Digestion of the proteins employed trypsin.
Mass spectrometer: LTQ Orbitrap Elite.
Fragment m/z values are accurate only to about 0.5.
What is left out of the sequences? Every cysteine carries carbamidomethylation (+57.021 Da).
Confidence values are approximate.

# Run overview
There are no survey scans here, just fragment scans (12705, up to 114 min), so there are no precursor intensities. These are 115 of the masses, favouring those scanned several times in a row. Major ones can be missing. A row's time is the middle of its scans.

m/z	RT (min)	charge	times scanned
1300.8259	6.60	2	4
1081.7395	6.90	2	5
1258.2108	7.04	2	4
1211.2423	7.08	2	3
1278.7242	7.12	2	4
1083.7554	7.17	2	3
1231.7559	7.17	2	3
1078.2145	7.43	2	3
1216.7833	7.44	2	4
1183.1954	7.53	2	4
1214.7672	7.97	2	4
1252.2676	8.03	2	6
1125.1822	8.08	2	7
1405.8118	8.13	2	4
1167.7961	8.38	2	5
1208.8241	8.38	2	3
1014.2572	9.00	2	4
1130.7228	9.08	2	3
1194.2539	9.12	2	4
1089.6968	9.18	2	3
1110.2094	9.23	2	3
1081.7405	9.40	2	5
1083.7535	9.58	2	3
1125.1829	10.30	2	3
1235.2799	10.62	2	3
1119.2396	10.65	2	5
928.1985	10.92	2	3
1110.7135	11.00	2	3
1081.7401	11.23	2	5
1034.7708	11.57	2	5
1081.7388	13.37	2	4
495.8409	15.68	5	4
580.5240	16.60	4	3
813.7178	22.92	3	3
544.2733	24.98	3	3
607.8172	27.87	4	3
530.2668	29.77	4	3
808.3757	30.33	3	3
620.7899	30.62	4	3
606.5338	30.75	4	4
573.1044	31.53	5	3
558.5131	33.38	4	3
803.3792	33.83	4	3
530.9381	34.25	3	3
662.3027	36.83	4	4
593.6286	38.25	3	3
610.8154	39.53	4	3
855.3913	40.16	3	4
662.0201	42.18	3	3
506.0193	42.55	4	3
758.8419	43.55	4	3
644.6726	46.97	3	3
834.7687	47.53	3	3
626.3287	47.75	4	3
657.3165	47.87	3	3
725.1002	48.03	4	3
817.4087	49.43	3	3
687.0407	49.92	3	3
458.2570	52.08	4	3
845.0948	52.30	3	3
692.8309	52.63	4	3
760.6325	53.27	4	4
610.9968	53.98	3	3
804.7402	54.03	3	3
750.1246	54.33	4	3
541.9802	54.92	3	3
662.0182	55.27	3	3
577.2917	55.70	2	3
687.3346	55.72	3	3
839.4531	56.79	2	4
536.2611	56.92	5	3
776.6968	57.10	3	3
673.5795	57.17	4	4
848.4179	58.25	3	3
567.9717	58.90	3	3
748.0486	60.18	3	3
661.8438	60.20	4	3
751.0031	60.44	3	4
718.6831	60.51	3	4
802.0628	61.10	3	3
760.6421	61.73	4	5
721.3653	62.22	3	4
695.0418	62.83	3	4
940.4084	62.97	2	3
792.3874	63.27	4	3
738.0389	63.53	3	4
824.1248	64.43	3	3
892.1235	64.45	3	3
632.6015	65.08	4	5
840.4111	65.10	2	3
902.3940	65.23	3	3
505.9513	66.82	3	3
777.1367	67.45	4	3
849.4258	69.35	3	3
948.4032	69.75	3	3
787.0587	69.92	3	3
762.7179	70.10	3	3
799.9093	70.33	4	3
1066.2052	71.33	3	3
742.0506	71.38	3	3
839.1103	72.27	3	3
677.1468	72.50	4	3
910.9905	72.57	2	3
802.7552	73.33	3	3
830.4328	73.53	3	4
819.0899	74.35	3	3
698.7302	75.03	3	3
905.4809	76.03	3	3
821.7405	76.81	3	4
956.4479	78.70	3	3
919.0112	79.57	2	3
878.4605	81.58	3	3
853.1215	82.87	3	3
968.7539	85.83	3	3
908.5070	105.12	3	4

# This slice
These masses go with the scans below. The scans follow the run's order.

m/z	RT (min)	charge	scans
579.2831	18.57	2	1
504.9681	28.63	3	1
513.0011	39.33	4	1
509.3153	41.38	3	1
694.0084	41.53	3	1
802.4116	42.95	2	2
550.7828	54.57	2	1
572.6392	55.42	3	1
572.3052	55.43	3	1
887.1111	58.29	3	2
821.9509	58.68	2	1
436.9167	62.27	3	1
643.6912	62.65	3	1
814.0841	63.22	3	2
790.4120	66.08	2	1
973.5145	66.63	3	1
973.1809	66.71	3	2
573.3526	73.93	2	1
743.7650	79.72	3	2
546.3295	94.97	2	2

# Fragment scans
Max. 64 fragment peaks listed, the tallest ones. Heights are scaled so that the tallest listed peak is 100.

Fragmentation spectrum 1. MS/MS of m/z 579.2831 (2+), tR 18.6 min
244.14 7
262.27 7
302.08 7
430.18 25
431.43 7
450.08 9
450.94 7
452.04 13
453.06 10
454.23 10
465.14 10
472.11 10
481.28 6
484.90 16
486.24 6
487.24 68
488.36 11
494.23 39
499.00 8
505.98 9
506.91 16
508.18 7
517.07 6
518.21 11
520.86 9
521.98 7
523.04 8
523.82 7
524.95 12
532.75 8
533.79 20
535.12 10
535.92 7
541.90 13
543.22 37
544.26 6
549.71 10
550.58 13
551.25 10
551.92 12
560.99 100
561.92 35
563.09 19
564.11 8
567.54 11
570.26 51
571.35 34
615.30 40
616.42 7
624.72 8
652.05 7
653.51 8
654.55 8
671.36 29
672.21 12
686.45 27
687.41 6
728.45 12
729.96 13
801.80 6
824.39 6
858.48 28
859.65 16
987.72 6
Sequence: GLEGDAQGPASR (0.99)
Peak labels:
ion	m/z
y5	487.24
precursor-H2O++	570.26
y6	615.30
y10++	494.23
b6	543.22
b7	671.36
y9	858.48
y7	686.45
y4	430.18
y9 M+1	859.65
b7 M+1	672.21
b8	728.45
y5 M+1	488.36
b5	472.11
y2	262.27
y2-H2O	244.14
y6 M+1	616.42
y7 M+1	687.41
b6 M+1	544.26

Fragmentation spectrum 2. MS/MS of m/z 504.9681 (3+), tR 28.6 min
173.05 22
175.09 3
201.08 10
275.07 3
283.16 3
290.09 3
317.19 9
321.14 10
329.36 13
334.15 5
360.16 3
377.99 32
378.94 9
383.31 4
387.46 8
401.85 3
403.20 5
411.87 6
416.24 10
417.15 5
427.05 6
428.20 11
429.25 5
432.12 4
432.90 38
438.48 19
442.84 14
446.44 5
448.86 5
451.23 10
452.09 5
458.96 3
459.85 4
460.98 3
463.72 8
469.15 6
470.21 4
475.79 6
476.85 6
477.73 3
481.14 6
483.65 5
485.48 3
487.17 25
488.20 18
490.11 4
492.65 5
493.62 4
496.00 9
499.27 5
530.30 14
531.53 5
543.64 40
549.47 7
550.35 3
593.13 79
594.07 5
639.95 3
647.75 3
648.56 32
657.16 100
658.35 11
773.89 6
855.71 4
Sequence: SLQVALKDKNVAAR (0.99)
Peak labels:
ion	m/z
y12++	657.16
y11++	593.13
y10++	543.64
a2	173.05
y12+++	438.48
y5	530.30
y6	658.35
b4 or b8++	428.20
y8++	451.23
y4	416.24
b2	201.08
y3	317.19
b10++	549.47
y1	175.09

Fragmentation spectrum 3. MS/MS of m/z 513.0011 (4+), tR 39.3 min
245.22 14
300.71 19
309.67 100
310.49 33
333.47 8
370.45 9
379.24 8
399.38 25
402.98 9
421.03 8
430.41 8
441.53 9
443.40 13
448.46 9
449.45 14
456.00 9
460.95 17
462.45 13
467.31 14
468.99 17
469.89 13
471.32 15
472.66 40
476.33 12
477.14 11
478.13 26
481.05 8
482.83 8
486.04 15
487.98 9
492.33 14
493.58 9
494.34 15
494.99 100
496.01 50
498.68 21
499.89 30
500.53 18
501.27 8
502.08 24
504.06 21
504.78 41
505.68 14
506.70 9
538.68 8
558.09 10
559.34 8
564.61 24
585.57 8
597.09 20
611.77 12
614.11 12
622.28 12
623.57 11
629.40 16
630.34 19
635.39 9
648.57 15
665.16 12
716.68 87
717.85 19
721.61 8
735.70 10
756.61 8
Sequence: YPNYAITVEGHADERGTR (0.95)
Peak labels:
ion	m/z
y5++	309.67
b13++	716.68
y14+++	504.78
y9++	499.89
y14++	756.61

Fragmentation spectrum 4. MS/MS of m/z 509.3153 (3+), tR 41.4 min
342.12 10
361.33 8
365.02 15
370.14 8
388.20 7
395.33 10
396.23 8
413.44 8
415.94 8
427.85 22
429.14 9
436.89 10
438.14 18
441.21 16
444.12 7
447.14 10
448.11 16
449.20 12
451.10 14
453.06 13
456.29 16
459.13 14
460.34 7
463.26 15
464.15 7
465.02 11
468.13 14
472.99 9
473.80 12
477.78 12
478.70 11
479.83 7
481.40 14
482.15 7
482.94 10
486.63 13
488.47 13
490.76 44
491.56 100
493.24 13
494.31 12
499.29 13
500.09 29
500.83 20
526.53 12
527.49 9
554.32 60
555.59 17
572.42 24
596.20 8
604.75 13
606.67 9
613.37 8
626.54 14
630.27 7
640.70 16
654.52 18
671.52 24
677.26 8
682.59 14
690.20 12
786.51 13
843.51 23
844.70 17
Sequence: RGQVLKGDVLAAVAK picked at isotope +1 (0.99)
Peak labels:
ion	m/z
b5	554.32
y7	671.52
y6	572.42
y9	843.51
b8++	427.85
b4 or y5-H2O	441.21
b6	682.59
y5	459.13
y10++	486.63
y8	786.51
b14++	690.20
b3	342.12
b7-H2O++	361.33
y4	388.20

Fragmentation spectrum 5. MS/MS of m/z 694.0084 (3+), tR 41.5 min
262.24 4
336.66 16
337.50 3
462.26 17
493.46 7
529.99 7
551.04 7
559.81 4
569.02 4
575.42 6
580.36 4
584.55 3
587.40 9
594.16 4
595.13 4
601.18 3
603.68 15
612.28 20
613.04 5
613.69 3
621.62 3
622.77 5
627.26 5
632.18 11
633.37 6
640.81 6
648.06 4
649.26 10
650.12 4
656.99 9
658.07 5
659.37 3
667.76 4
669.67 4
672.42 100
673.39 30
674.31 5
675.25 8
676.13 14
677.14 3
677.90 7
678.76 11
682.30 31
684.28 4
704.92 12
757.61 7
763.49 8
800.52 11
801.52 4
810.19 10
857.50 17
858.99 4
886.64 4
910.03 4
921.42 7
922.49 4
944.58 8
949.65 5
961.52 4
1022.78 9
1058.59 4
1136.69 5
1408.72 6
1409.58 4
Sequence: SADARFDGTTNSGQPLSLSR (0.99)
Peak labels:
ion	m/z
y6	672.42
y6 M+1	673.39
b12++	612.28
y8	857.50
y4	462.26
y6++	336.66
b14++	704.92
y7	800.52
b13-H2O++ or b13-NH3++	632.18
b16++	810.19
b7	763.49
y9	944.58
b9	921.42
y10++	529.99
y5	575.42
b13++	640.81
b14	1408.72
y11++	580.36
y7 M+1	801.52
b11-H2O++	559.81
b9 M+1	922.49
y2	262.24
b11++	569.02
b18++	910.03
b14 M+1	1409.58
y18++	961.52
y10	1058.59

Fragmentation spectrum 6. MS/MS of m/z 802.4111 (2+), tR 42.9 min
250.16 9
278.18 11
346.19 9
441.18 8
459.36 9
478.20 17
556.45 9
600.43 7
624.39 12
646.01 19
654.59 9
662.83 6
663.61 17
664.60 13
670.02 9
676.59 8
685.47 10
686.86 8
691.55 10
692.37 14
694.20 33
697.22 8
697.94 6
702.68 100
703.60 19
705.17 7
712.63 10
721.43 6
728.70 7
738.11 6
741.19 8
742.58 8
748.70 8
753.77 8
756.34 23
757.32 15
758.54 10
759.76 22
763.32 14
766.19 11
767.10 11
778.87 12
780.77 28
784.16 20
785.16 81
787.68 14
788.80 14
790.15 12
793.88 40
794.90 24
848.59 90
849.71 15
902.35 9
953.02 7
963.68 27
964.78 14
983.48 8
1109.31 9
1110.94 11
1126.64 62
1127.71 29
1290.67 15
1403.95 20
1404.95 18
Sequence: TVNYYDGQGFIAKK (0.99)
Peak labels:
ion	m/z
y12++	702.68
y8	848.59
y10	1126.64
precursor-H2O++	793.88
y10 M+1	1127.71
y9	963.68
b6	756.34
y12	1403.95
y12 M+1	1404.95
b4	478.20
y6	663.61
y8 M+1	849.71
y9 M+1	964.78
b5-NH3	624.39
y3	346.19
y4	459.36

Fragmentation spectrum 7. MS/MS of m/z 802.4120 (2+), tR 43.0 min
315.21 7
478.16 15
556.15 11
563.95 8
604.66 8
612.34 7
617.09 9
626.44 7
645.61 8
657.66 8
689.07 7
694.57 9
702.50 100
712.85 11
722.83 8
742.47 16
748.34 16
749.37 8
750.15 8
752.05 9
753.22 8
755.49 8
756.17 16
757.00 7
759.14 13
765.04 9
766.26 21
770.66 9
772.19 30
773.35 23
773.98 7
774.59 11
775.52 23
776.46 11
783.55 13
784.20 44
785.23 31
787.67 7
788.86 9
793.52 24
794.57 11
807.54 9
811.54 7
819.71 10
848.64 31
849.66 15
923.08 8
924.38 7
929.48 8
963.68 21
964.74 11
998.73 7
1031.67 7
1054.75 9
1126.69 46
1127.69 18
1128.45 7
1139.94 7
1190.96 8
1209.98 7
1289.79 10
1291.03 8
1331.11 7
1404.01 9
Same precursor as scan 6 and at about the same time. Recurring here: that scan's b4, b6, y8, y9, y10, y12 and y12++.
Sequence: TVNYYDGQGFIAKK (0.99)
Peak labels:
ion	m/z
y12++	702.50
y10	1126.69
y8	848.64
precursor-H2O++	793.52
y9	963.68
y10 M+1	1127.69
b6	756.17
b4	478.16
y8 M+1	849.66
y9 M+1	964.74
y11	1289.79
y13++	752.05
y12	1404.01
y10++	563.95
b6 M+1	757.00
b3	315.21
b9	998.73
b8-NH3	924.38

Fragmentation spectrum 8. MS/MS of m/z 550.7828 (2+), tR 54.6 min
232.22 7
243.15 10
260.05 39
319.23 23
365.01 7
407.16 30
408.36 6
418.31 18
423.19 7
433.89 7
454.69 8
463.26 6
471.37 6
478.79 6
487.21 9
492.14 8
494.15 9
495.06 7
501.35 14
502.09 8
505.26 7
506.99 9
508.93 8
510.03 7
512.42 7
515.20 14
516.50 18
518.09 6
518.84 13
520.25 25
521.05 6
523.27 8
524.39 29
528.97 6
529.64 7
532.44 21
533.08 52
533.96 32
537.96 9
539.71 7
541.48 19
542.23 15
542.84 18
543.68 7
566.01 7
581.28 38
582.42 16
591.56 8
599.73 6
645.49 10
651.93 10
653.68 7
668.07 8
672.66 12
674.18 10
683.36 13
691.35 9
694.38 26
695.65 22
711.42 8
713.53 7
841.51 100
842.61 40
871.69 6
Sequence: VCFIYVGSR (0.99)
Peak labels:
ion	m/z
y7	841.51
y7 M+1	842.61
b2	260.05
y5	581.28
b3	407.16
y6	694.38
b4	520.25
y3	319.23
y4	418.31
y5 M+1	582.42
y8++	501.35
b5	683.36
a2	232.22
b4 M+1	521.05

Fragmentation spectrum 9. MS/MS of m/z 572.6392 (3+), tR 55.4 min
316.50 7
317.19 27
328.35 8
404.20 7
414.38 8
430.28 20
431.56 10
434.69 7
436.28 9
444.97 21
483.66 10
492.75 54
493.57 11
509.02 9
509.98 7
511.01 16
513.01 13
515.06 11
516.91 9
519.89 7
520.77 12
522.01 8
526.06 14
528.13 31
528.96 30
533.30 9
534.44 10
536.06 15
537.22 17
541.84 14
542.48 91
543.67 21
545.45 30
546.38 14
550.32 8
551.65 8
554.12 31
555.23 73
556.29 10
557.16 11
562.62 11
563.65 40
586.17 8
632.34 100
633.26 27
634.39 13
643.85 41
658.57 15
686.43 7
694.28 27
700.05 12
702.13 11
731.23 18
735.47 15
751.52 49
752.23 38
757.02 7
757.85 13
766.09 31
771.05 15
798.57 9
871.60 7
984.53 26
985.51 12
Sequence: IAQDKLEDAVSDIAAR picked at isotope +1 (0.99)
Peak labels:
ion	m/z
y6	632.34
b10++	542.48
b9++	492.75
y14++	766.09
y5	545.45
y6 M+1	633.26
y3	317.19
b9	984.53
y4	430.28
b14++	735.47
b15++	771.05
y5 M+1	546.38
b9 M+1	985.51
b13++	700.05
y13++	702.13
b7	798.57
b10-H2O++	533.30
y14-H2O++	757.02

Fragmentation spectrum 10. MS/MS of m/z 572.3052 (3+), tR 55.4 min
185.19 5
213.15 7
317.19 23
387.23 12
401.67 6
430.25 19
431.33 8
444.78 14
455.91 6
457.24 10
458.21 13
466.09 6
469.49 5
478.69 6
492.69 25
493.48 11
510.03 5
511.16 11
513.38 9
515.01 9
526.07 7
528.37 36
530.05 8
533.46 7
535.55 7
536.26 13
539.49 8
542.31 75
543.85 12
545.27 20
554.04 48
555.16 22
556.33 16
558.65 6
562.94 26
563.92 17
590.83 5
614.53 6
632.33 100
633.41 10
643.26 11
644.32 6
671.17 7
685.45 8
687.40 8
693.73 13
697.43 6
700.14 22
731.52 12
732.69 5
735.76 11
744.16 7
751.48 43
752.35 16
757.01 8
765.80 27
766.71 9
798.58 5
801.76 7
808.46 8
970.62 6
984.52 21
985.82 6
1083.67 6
Sequence: IAQDKLEDAVSDIAAR (0.99)
Peak labels:
ion	m/z
y6	632.33
b10++	542.31
y5-NH3 or a5	528.37
y14++	765.80
b9++	492.69
y3	317.19
b13++	700.14
b9	984.52
y5	545.27
y4	430.25
y7	731.52
y14+++	511.16
b14++	735.76
b12++	643.26
y6 M+1	633.41
b8++	457.24
y14-H2O++	757.01
b10-H2O++	533.46
y8++	401.67
b10	1083.67
y7 M+1	732.69
b2	185.19

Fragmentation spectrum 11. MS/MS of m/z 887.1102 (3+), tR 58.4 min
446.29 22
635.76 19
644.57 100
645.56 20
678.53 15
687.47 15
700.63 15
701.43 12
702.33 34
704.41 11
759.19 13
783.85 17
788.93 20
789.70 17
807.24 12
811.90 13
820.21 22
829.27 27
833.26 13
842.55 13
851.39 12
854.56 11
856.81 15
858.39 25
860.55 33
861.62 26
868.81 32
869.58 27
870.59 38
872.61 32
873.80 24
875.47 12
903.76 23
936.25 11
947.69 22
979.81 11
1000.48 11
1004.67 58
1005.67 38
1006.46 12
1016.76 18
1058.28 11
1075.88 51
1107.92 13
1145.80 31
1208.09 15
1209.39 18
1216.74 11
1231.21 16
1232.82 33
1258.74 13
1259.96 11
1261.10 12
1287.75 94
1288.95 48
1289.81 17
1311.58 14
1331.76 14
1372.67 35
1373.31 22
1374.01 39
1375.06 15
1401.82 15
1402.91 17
Sequence: AKYPEITVNELNPDAGSADEVEAVK (0.99)
Peak labels:
ion	m/z
y13++	644.57
y13	1287.75
y10	1004.67
y11	1075.88
y13 M+1	1288.95
y10 M+1	1005.67
b12	1372.67
b6	702.33
y8	860.55
b10	1145.80
y4	446.29
y9	947.69
b9	1016.76
y14	1401.82
y8-H2O	842.55
b21++	1107.92
b11	1258.74
b20++	1058.28
y19++	979.81
b18++	936.25

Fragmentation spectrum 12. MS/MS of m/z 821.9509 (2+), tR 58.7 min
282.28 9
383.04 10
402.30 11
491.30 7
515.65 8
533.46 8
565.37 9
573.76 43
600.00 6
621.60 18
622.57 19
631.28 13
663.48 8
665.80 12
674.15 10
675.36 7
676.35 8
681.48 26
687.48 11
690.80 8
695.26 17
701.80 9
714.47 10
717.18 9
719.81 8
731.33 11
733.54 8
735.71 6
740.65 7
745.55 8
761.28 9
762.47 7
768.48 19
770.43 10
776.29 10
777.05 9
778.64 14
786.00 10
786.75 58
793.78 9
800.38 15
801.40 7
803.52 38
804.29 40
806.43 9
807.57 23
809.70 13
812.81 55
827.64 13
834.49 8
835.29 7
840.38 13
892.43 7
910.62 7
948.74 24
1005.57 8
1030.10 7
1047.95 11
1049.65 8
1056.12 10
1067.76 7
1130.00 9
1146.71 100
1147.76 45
Sequence: (pyro)-QAVTNPTNTLFAVKR (0.99)
Peak labels:
ion	m/z
y10	1146.71
precursor-H2O++	812.81
y10 M+1	1147.76
y10++	573.76
y12++	681.48
y8	948.74
b7	695.26
y3	402.30
b4	383.04
b3	282.28
y7	834.49
b10-H2O	1005.57
y9	1049.65
y6	733.54
b9-H2O	892.43
b9	910.62

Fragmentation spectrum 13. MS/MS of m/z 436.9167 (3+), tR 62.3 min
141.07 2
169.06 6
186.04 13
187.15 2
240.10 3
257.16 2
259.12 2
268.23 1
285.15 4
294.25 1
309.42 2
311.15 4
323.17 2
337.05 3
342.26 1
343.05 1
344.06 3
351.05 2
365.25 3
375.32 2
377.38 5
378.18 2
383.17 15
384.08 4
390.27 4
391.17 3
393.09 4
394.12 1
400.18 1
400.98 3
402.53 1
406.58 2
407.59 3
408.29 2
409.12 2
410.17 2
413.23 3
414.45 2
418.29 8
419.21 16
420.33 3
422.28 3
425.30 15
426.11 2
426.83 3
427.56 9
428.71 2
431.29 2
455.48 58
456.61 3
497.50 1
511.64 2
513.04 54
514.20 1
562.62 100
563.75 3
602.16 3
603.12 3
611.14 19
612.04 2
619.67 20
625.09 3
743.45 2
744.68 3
Sequence: ANVDGVAFLFKK (0.98)
Peak labels:
ion	m/z
y10++	562.62
y8++	455.48
y9++	513.04
y11++	619.67
b4-NH3	383.17
b2	186.04
b2-NH3	169.06
y6++	377.38
b4-NH3 M+1	384.08
b3	285.15
y3	422.28
y7++	426.83

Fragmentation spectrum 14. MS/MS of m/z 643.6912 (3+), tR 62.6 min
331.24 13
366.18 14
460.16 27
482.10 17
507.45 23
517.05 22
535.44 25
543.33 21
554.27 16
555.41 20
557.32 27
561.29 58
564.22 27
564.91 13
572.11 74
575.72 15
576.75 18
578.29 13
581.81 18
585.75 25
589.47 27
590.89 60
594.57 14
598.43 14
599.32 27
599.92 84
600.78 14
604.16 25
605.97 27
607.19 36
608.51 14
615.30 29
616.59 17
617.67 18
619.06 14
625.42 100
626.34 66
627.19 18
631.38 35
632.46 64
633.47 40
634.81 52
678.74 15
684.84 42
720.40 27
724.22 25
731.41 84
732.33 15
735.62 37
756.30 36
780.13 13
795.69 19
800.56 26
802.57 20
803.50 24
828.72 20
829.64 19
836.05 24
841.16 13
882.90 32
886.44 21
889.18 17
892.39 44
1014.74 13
Sequence: KVEEAIATGDLAVATEALK (0.99)
Peak labels:
ion	m/z
b12++	599.92
y7	731.41
y6	632.46
b12-H2O++	590.89
y5	561.29
b14++	684.84
b15++	735.62
y6-NH3	615.30
b5	557.32
b11++	564.22
y4	460.16
y5-H2O	543.33
y8	802.57
b11-H2O++	555.41
y7 M+1	732.33
y7++	366.18
y3	331.24

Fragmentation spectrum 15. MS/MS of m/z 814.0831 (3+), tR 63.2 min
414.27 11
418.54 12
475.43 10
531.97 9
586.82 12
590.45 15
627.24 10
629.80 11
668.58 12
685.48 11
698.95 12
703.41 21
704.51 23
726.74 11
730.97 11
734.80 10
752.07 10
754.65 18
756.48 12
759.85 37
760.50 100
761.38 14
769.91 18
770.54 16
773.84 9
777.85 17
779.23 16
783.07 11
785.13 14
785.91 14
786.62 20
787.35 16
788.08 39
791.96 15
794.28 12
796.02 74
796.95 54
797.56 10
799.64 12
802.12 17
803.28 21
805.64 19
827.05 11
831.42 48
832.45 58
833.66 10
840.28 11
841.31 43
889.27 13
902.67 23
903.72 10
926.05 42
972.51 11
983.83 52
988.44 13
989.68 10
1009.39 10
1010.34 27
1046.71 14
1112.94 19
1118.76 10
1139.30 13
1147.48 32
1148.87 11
Sequence: AFGGEKAGFTLVDTGSAAGLDGSIAK (0.90)
Peak labels:
ion	m/z
y8	760.50
b21++	983.83
y9	831.42
b18++	841.31
y20++ or b20++	926.05
y13 or b25++	1147.48
y10	902.67
y7	703.41
b17++	805.64
b16++	769.91
y6 or b6	590.45
y8 M+1	761.38
y12 or b23-H2O++	1046.71
y11-NH3	972.51
y10 M+1	903.72
y5	475.43

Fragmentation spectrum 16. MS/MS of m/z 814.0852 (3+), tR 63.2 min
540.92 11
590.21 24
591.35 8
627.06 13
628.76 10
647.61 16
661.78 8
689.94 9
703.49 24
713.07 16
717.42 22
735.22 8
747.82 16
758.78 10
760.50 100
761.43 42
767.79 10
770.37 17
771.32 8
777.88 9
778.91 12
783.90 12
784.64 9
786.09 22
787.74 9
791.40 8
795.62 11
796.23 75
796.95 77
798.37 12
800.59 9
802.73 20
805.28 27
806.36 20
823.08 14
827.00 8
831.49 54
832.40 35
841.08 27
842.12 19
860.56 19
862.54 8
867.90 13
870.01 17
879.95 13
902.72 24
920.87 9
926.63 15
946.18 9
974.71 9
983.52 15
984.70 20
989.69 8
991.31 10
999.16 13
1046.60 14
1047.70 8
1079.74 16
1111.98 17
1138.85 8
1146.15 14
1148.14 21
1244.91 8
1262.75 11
The same precursor as scan 15 and at about the same time. Recurring here: scan 15's b18++, b21++, y7, y8, y9 and y10.
Sequence: AFGGEKAGFTLVDTGSAAGLDGSIAK (0.99)
Peak labels:
ion	m/z
y8	760.50
y9	831.49
y8 M+1	761.43
y9 M+1	832.40
b18++	841.08
y7	703.49
y10	902.72
y24++ or b24++	1111.98
b11	1079.74
b13++	647.61
b21++	983.52
y12	1046.60
y14	1262.75
y12 M+1	1047.70
y11	989.69

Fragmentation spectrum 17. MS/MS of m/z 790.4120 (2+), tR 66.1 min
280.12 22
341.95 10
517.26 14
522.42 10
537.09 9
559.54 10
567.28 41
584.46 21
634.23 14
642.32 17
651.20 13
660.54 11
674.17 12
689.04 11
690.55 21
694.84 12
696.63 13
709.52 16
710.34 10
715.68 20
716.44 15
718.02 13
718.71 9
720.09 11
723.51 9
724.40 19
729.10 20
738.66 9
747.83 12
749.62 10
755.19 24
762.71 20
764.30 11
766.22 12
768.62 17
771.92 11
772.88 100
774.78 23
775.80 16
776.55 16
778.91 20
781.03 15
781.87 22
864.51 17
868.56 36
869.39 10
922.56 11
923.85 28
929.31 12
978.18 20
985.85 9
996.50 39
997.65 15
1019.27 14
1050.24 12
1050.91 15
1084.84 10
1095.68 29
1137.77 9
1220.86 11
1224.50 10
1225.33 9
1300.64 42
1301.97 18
Sequence: AGNLEVKPLQSYFN (0.99)
Peak labels:
ion	m/z
b12	1300.64
b6-NH3	567.28
y8	996.50
y7	868.56
y9	1095.68
y13++	755.19
y2	280.12
b6	584.46
y8 M+1	997.65
b9	922.56
y10	1224.50
y7 M+1	869.39
b11	1137.77
y10 M+1	1225.33

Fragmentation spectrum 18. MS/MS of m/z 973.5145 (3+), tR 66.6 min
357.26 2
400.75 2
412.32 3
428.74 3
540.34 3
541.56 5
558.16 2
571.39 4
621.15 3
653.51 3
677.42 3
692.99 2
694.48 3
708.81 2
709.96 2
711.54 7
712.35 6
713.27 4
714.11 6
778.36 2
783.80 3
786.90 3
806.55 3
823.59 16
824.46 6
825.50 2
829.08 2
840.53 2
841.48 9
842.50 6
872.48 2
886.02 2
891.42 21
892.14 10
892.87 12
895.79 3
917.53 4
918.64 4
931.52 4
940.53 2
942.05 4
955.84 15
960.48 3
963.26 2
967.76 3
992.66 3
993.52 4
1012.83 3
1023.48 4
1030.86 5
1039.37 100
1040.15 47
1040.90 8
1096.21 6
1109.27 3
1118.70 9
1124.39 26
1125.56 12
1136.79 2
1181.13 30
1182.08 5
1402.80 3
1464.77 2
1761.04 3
Sequence: QTAQELGIPVVPGSDGEVKPENALEIAR picked at isotope +1 (0.45); alternatively QTAQELGIPVVPGSDGEVKPEN(deam)ALEIAR (0.25); alternatively something unlisted (0.30)
The 1 Da shift has two readings: isotope or deamidation.
Peak labels for the leading candidate:
ion	m/z
y20++	1039.37
y23++	1181.13
y22++	1124.39
y17++	891.42
b8-H2O	823.59
b8	841.48
b11-H2O	1118.70
b8 M+1	842.50
b5	558.16
b11	1136.79

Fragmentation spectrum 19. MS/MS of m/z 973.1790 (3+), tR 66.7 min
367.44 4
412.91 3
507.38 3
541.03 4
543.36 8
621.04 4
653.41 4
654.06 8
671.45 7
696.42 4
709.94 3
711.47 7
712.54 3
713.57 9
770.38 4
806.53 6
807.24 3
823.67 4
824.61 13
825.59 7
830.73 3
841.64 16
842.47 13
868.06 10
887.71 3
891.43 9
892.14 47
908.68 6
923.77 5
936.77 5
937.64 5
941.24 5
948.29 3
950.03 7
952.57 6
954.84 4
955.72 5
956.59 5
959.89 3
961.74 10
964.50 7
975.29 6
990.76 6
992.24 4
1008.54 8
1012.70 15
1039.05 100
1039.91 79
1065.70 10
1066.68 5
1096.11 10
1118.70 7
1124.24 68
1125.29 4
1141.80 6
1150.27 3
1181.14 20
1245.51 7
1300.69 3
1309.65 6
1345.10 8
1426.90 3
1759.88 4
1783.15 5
Sequence: QTAQELGIPVVPGSDGEVKPENALEIAR (0.90)
Peak labels:
ion	m/z
y20++	1039.05
y22++	1124.24
y23++	1181.14
b8	841.64
y9	1012.70
b8-NH3	824.61
y13++	713.57
y26++	1345.10
b8-NH3 M+1	825.59
y24++	1245.51
b7-NH3	711.47
b11-H2O	1118.70
b6	671.45
y25++	1309.65
y19++	990.76
y18++	941.24
b6-H2O	653.41
b8-H2O	823.67
b7-NH3 M+1	712.54
b23-H2O++	1150.27

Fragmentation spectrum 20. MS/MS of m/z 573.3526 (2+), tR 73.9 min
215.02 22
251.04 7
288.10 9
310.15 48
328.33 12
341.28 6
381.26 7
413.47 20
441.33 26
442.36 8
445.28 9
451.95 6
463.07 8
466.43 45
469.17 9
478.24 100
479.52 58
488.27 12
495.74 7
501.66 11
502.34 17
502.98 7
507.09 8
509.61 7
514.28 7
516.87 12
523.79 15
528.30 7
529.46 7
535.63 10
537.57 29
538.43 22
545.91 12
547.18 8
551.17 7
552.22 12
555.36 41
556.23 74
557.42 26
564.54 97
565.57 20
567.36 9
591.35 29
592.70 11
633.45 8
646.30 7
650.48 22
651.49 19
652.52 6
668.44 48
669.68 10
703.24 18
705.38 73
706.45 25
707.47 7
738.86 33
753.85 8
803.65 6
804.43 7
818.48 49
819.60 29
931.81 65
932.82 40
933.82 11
Sequence: LTIINLPSFK (0.99)
Peak labels:
ion	m/z
y4	478.24
precursor-H2O++	564.54
y6	705.38
y7	818.48
b3-H2O	310.15
b6	668.44
y8++	466.43
b5	555.36
y7 M+1	819.60
y5	591.35
b4	441.33
y6 M+1	706.45
b2	215.02
b6-H2O	650.48
b3	328.33
y9++	516.87
b4 M+1	442.36
y3	381.26

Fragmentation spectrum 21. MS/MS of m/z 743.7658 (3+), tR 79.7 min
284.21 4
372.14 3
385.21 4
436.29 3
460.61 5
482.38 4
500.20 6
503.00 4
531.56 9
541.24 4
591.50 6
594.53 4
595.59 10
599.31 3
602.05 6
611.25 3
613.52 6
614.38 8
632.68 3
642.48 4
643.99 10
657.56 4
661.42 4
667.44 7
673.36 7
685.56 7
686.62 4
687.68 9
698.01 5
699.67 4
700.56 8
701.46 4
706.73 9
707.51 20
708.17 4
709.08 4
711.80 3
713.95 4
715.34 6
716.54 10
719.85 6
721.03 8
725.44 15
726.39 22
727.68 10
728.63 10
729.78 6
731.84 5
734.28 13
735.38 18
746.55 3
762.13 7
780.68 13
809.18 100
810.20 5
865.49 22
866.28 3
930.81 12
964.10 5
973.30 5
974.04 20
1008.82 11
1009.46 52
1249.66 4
Sequence: LVASEIGFPLVVRPSYVLGGR (0.90)
Peak labels:
ion	m/z
y15++	809.18
y19++	1009.46
y16++ or b16++	865.49
y18++	974.04
y7-NH3	734.28
y14++	780.68
y11++	602.05
b5	500.20
y4-NH3	385.21
b3	284.21

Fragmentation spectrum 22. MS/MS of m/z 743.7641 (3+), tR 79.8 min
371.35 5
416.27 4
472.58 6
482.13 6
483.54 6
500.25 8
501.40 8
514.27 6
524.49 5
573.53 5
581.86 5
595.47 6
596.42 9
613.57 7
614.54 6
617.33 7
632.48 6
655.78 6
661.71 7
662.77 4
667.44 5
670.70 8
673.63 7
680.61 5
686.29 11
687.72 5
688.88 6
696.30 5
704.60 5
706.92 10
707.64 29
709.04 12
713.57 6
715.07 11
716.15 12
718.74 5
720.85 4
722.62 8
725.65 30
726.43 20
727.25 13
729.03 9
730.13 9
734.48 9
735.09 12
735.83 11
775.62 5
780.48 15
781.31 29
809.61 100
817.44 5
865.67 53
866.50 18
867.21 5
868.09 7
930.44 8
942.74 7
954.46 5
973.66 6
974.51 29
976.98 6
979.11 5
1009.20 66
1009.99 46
The same precursor as scan 21 and at about the same time. Recurring here: that scan's b5, y14++, y18++ and y19++.
Sequence: LVASEIGFPLVVRPSYVLGGR (0.90)
Peak labels:
ion	m/z
y19++	1009.20
y16++	865.67
y14++	780.48
y13++	706.92
y7-NH3	734.48
b5	500.25
y17++	930.44
y18++	973.66
b4	371.35
b8	817.44

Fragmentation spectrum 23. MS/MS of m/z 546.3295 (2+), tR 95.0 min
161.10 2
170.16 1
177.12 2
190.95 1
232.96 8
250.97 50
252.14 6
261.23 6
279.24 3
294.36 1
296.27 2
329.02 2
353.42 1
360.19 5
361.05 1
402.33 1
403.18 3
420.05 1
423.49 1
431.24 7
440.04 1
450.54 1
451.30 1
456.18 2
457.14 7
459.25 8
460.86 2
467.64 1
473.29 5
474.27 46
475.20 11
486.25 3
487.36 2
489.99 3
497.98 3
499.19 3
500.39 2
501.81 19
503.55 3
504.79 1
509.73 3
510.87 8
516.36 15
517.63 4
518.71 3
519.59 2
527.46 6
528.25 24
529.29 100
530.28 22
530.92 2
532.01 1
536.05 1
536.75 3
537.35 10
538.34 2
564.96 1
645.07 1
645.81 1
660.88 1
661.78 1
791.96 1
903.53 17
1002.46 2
Sequence: FLGLLPYVVA (0.90)
Peak labels:
ion	m/z
b8	903.53
a5	516.36
precursor-H2O++	537.35
b4	431.24
b2	261.23
a4	403.18
b9	1002.46

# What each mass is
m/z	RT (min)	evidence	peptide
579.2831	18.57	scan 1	GLEGDAQGPASR
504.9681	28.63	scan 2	SLQVALKDKNVAAR
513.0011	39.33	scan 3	YPNYAITVEGHADERGTR
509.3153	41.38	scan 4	RGQVLKGDVLAAVAK picked at isotope +1
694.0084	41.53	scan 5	SADARFDGTTNSGQPLSLSR
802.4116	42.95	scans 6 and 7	TVNYYDGQGFIAKK
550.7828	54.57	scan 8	VCFIYVGSR
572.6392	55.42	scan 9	IAQDKLEDAVSDIAAR picked at isotope +1
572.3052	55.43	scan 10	IAQDKLEDAVSDIAAR
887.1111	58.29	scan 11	AKYPEITVNELNPDAGSADEVEAVK
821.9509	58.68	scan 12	(pyro)-QAVTNPTNTLFAVKR
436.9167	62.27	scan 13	ANVDGVAFLFKK
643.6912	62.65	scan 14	KVEEAIATGDLAVATEALK
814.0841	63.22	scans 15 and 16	AFGGEKAGFTLVDTGSAAGLDGSIAK
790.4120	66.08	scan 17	AGNLEVKPLQSYFN
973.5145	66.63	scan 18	QTAQELGIPVVPGSDGEVKPENALEIAR picked at isotope +1 (only a guess)
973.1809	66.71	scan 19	QTAQELGIPVVPGSDGEVKPENALEIAR
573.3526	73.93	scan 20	LTIINLPSFK
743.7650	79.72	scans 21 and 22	LVASEIGFPLVVRPSYVLGGR
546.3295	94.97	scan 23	FLGLLPYVVA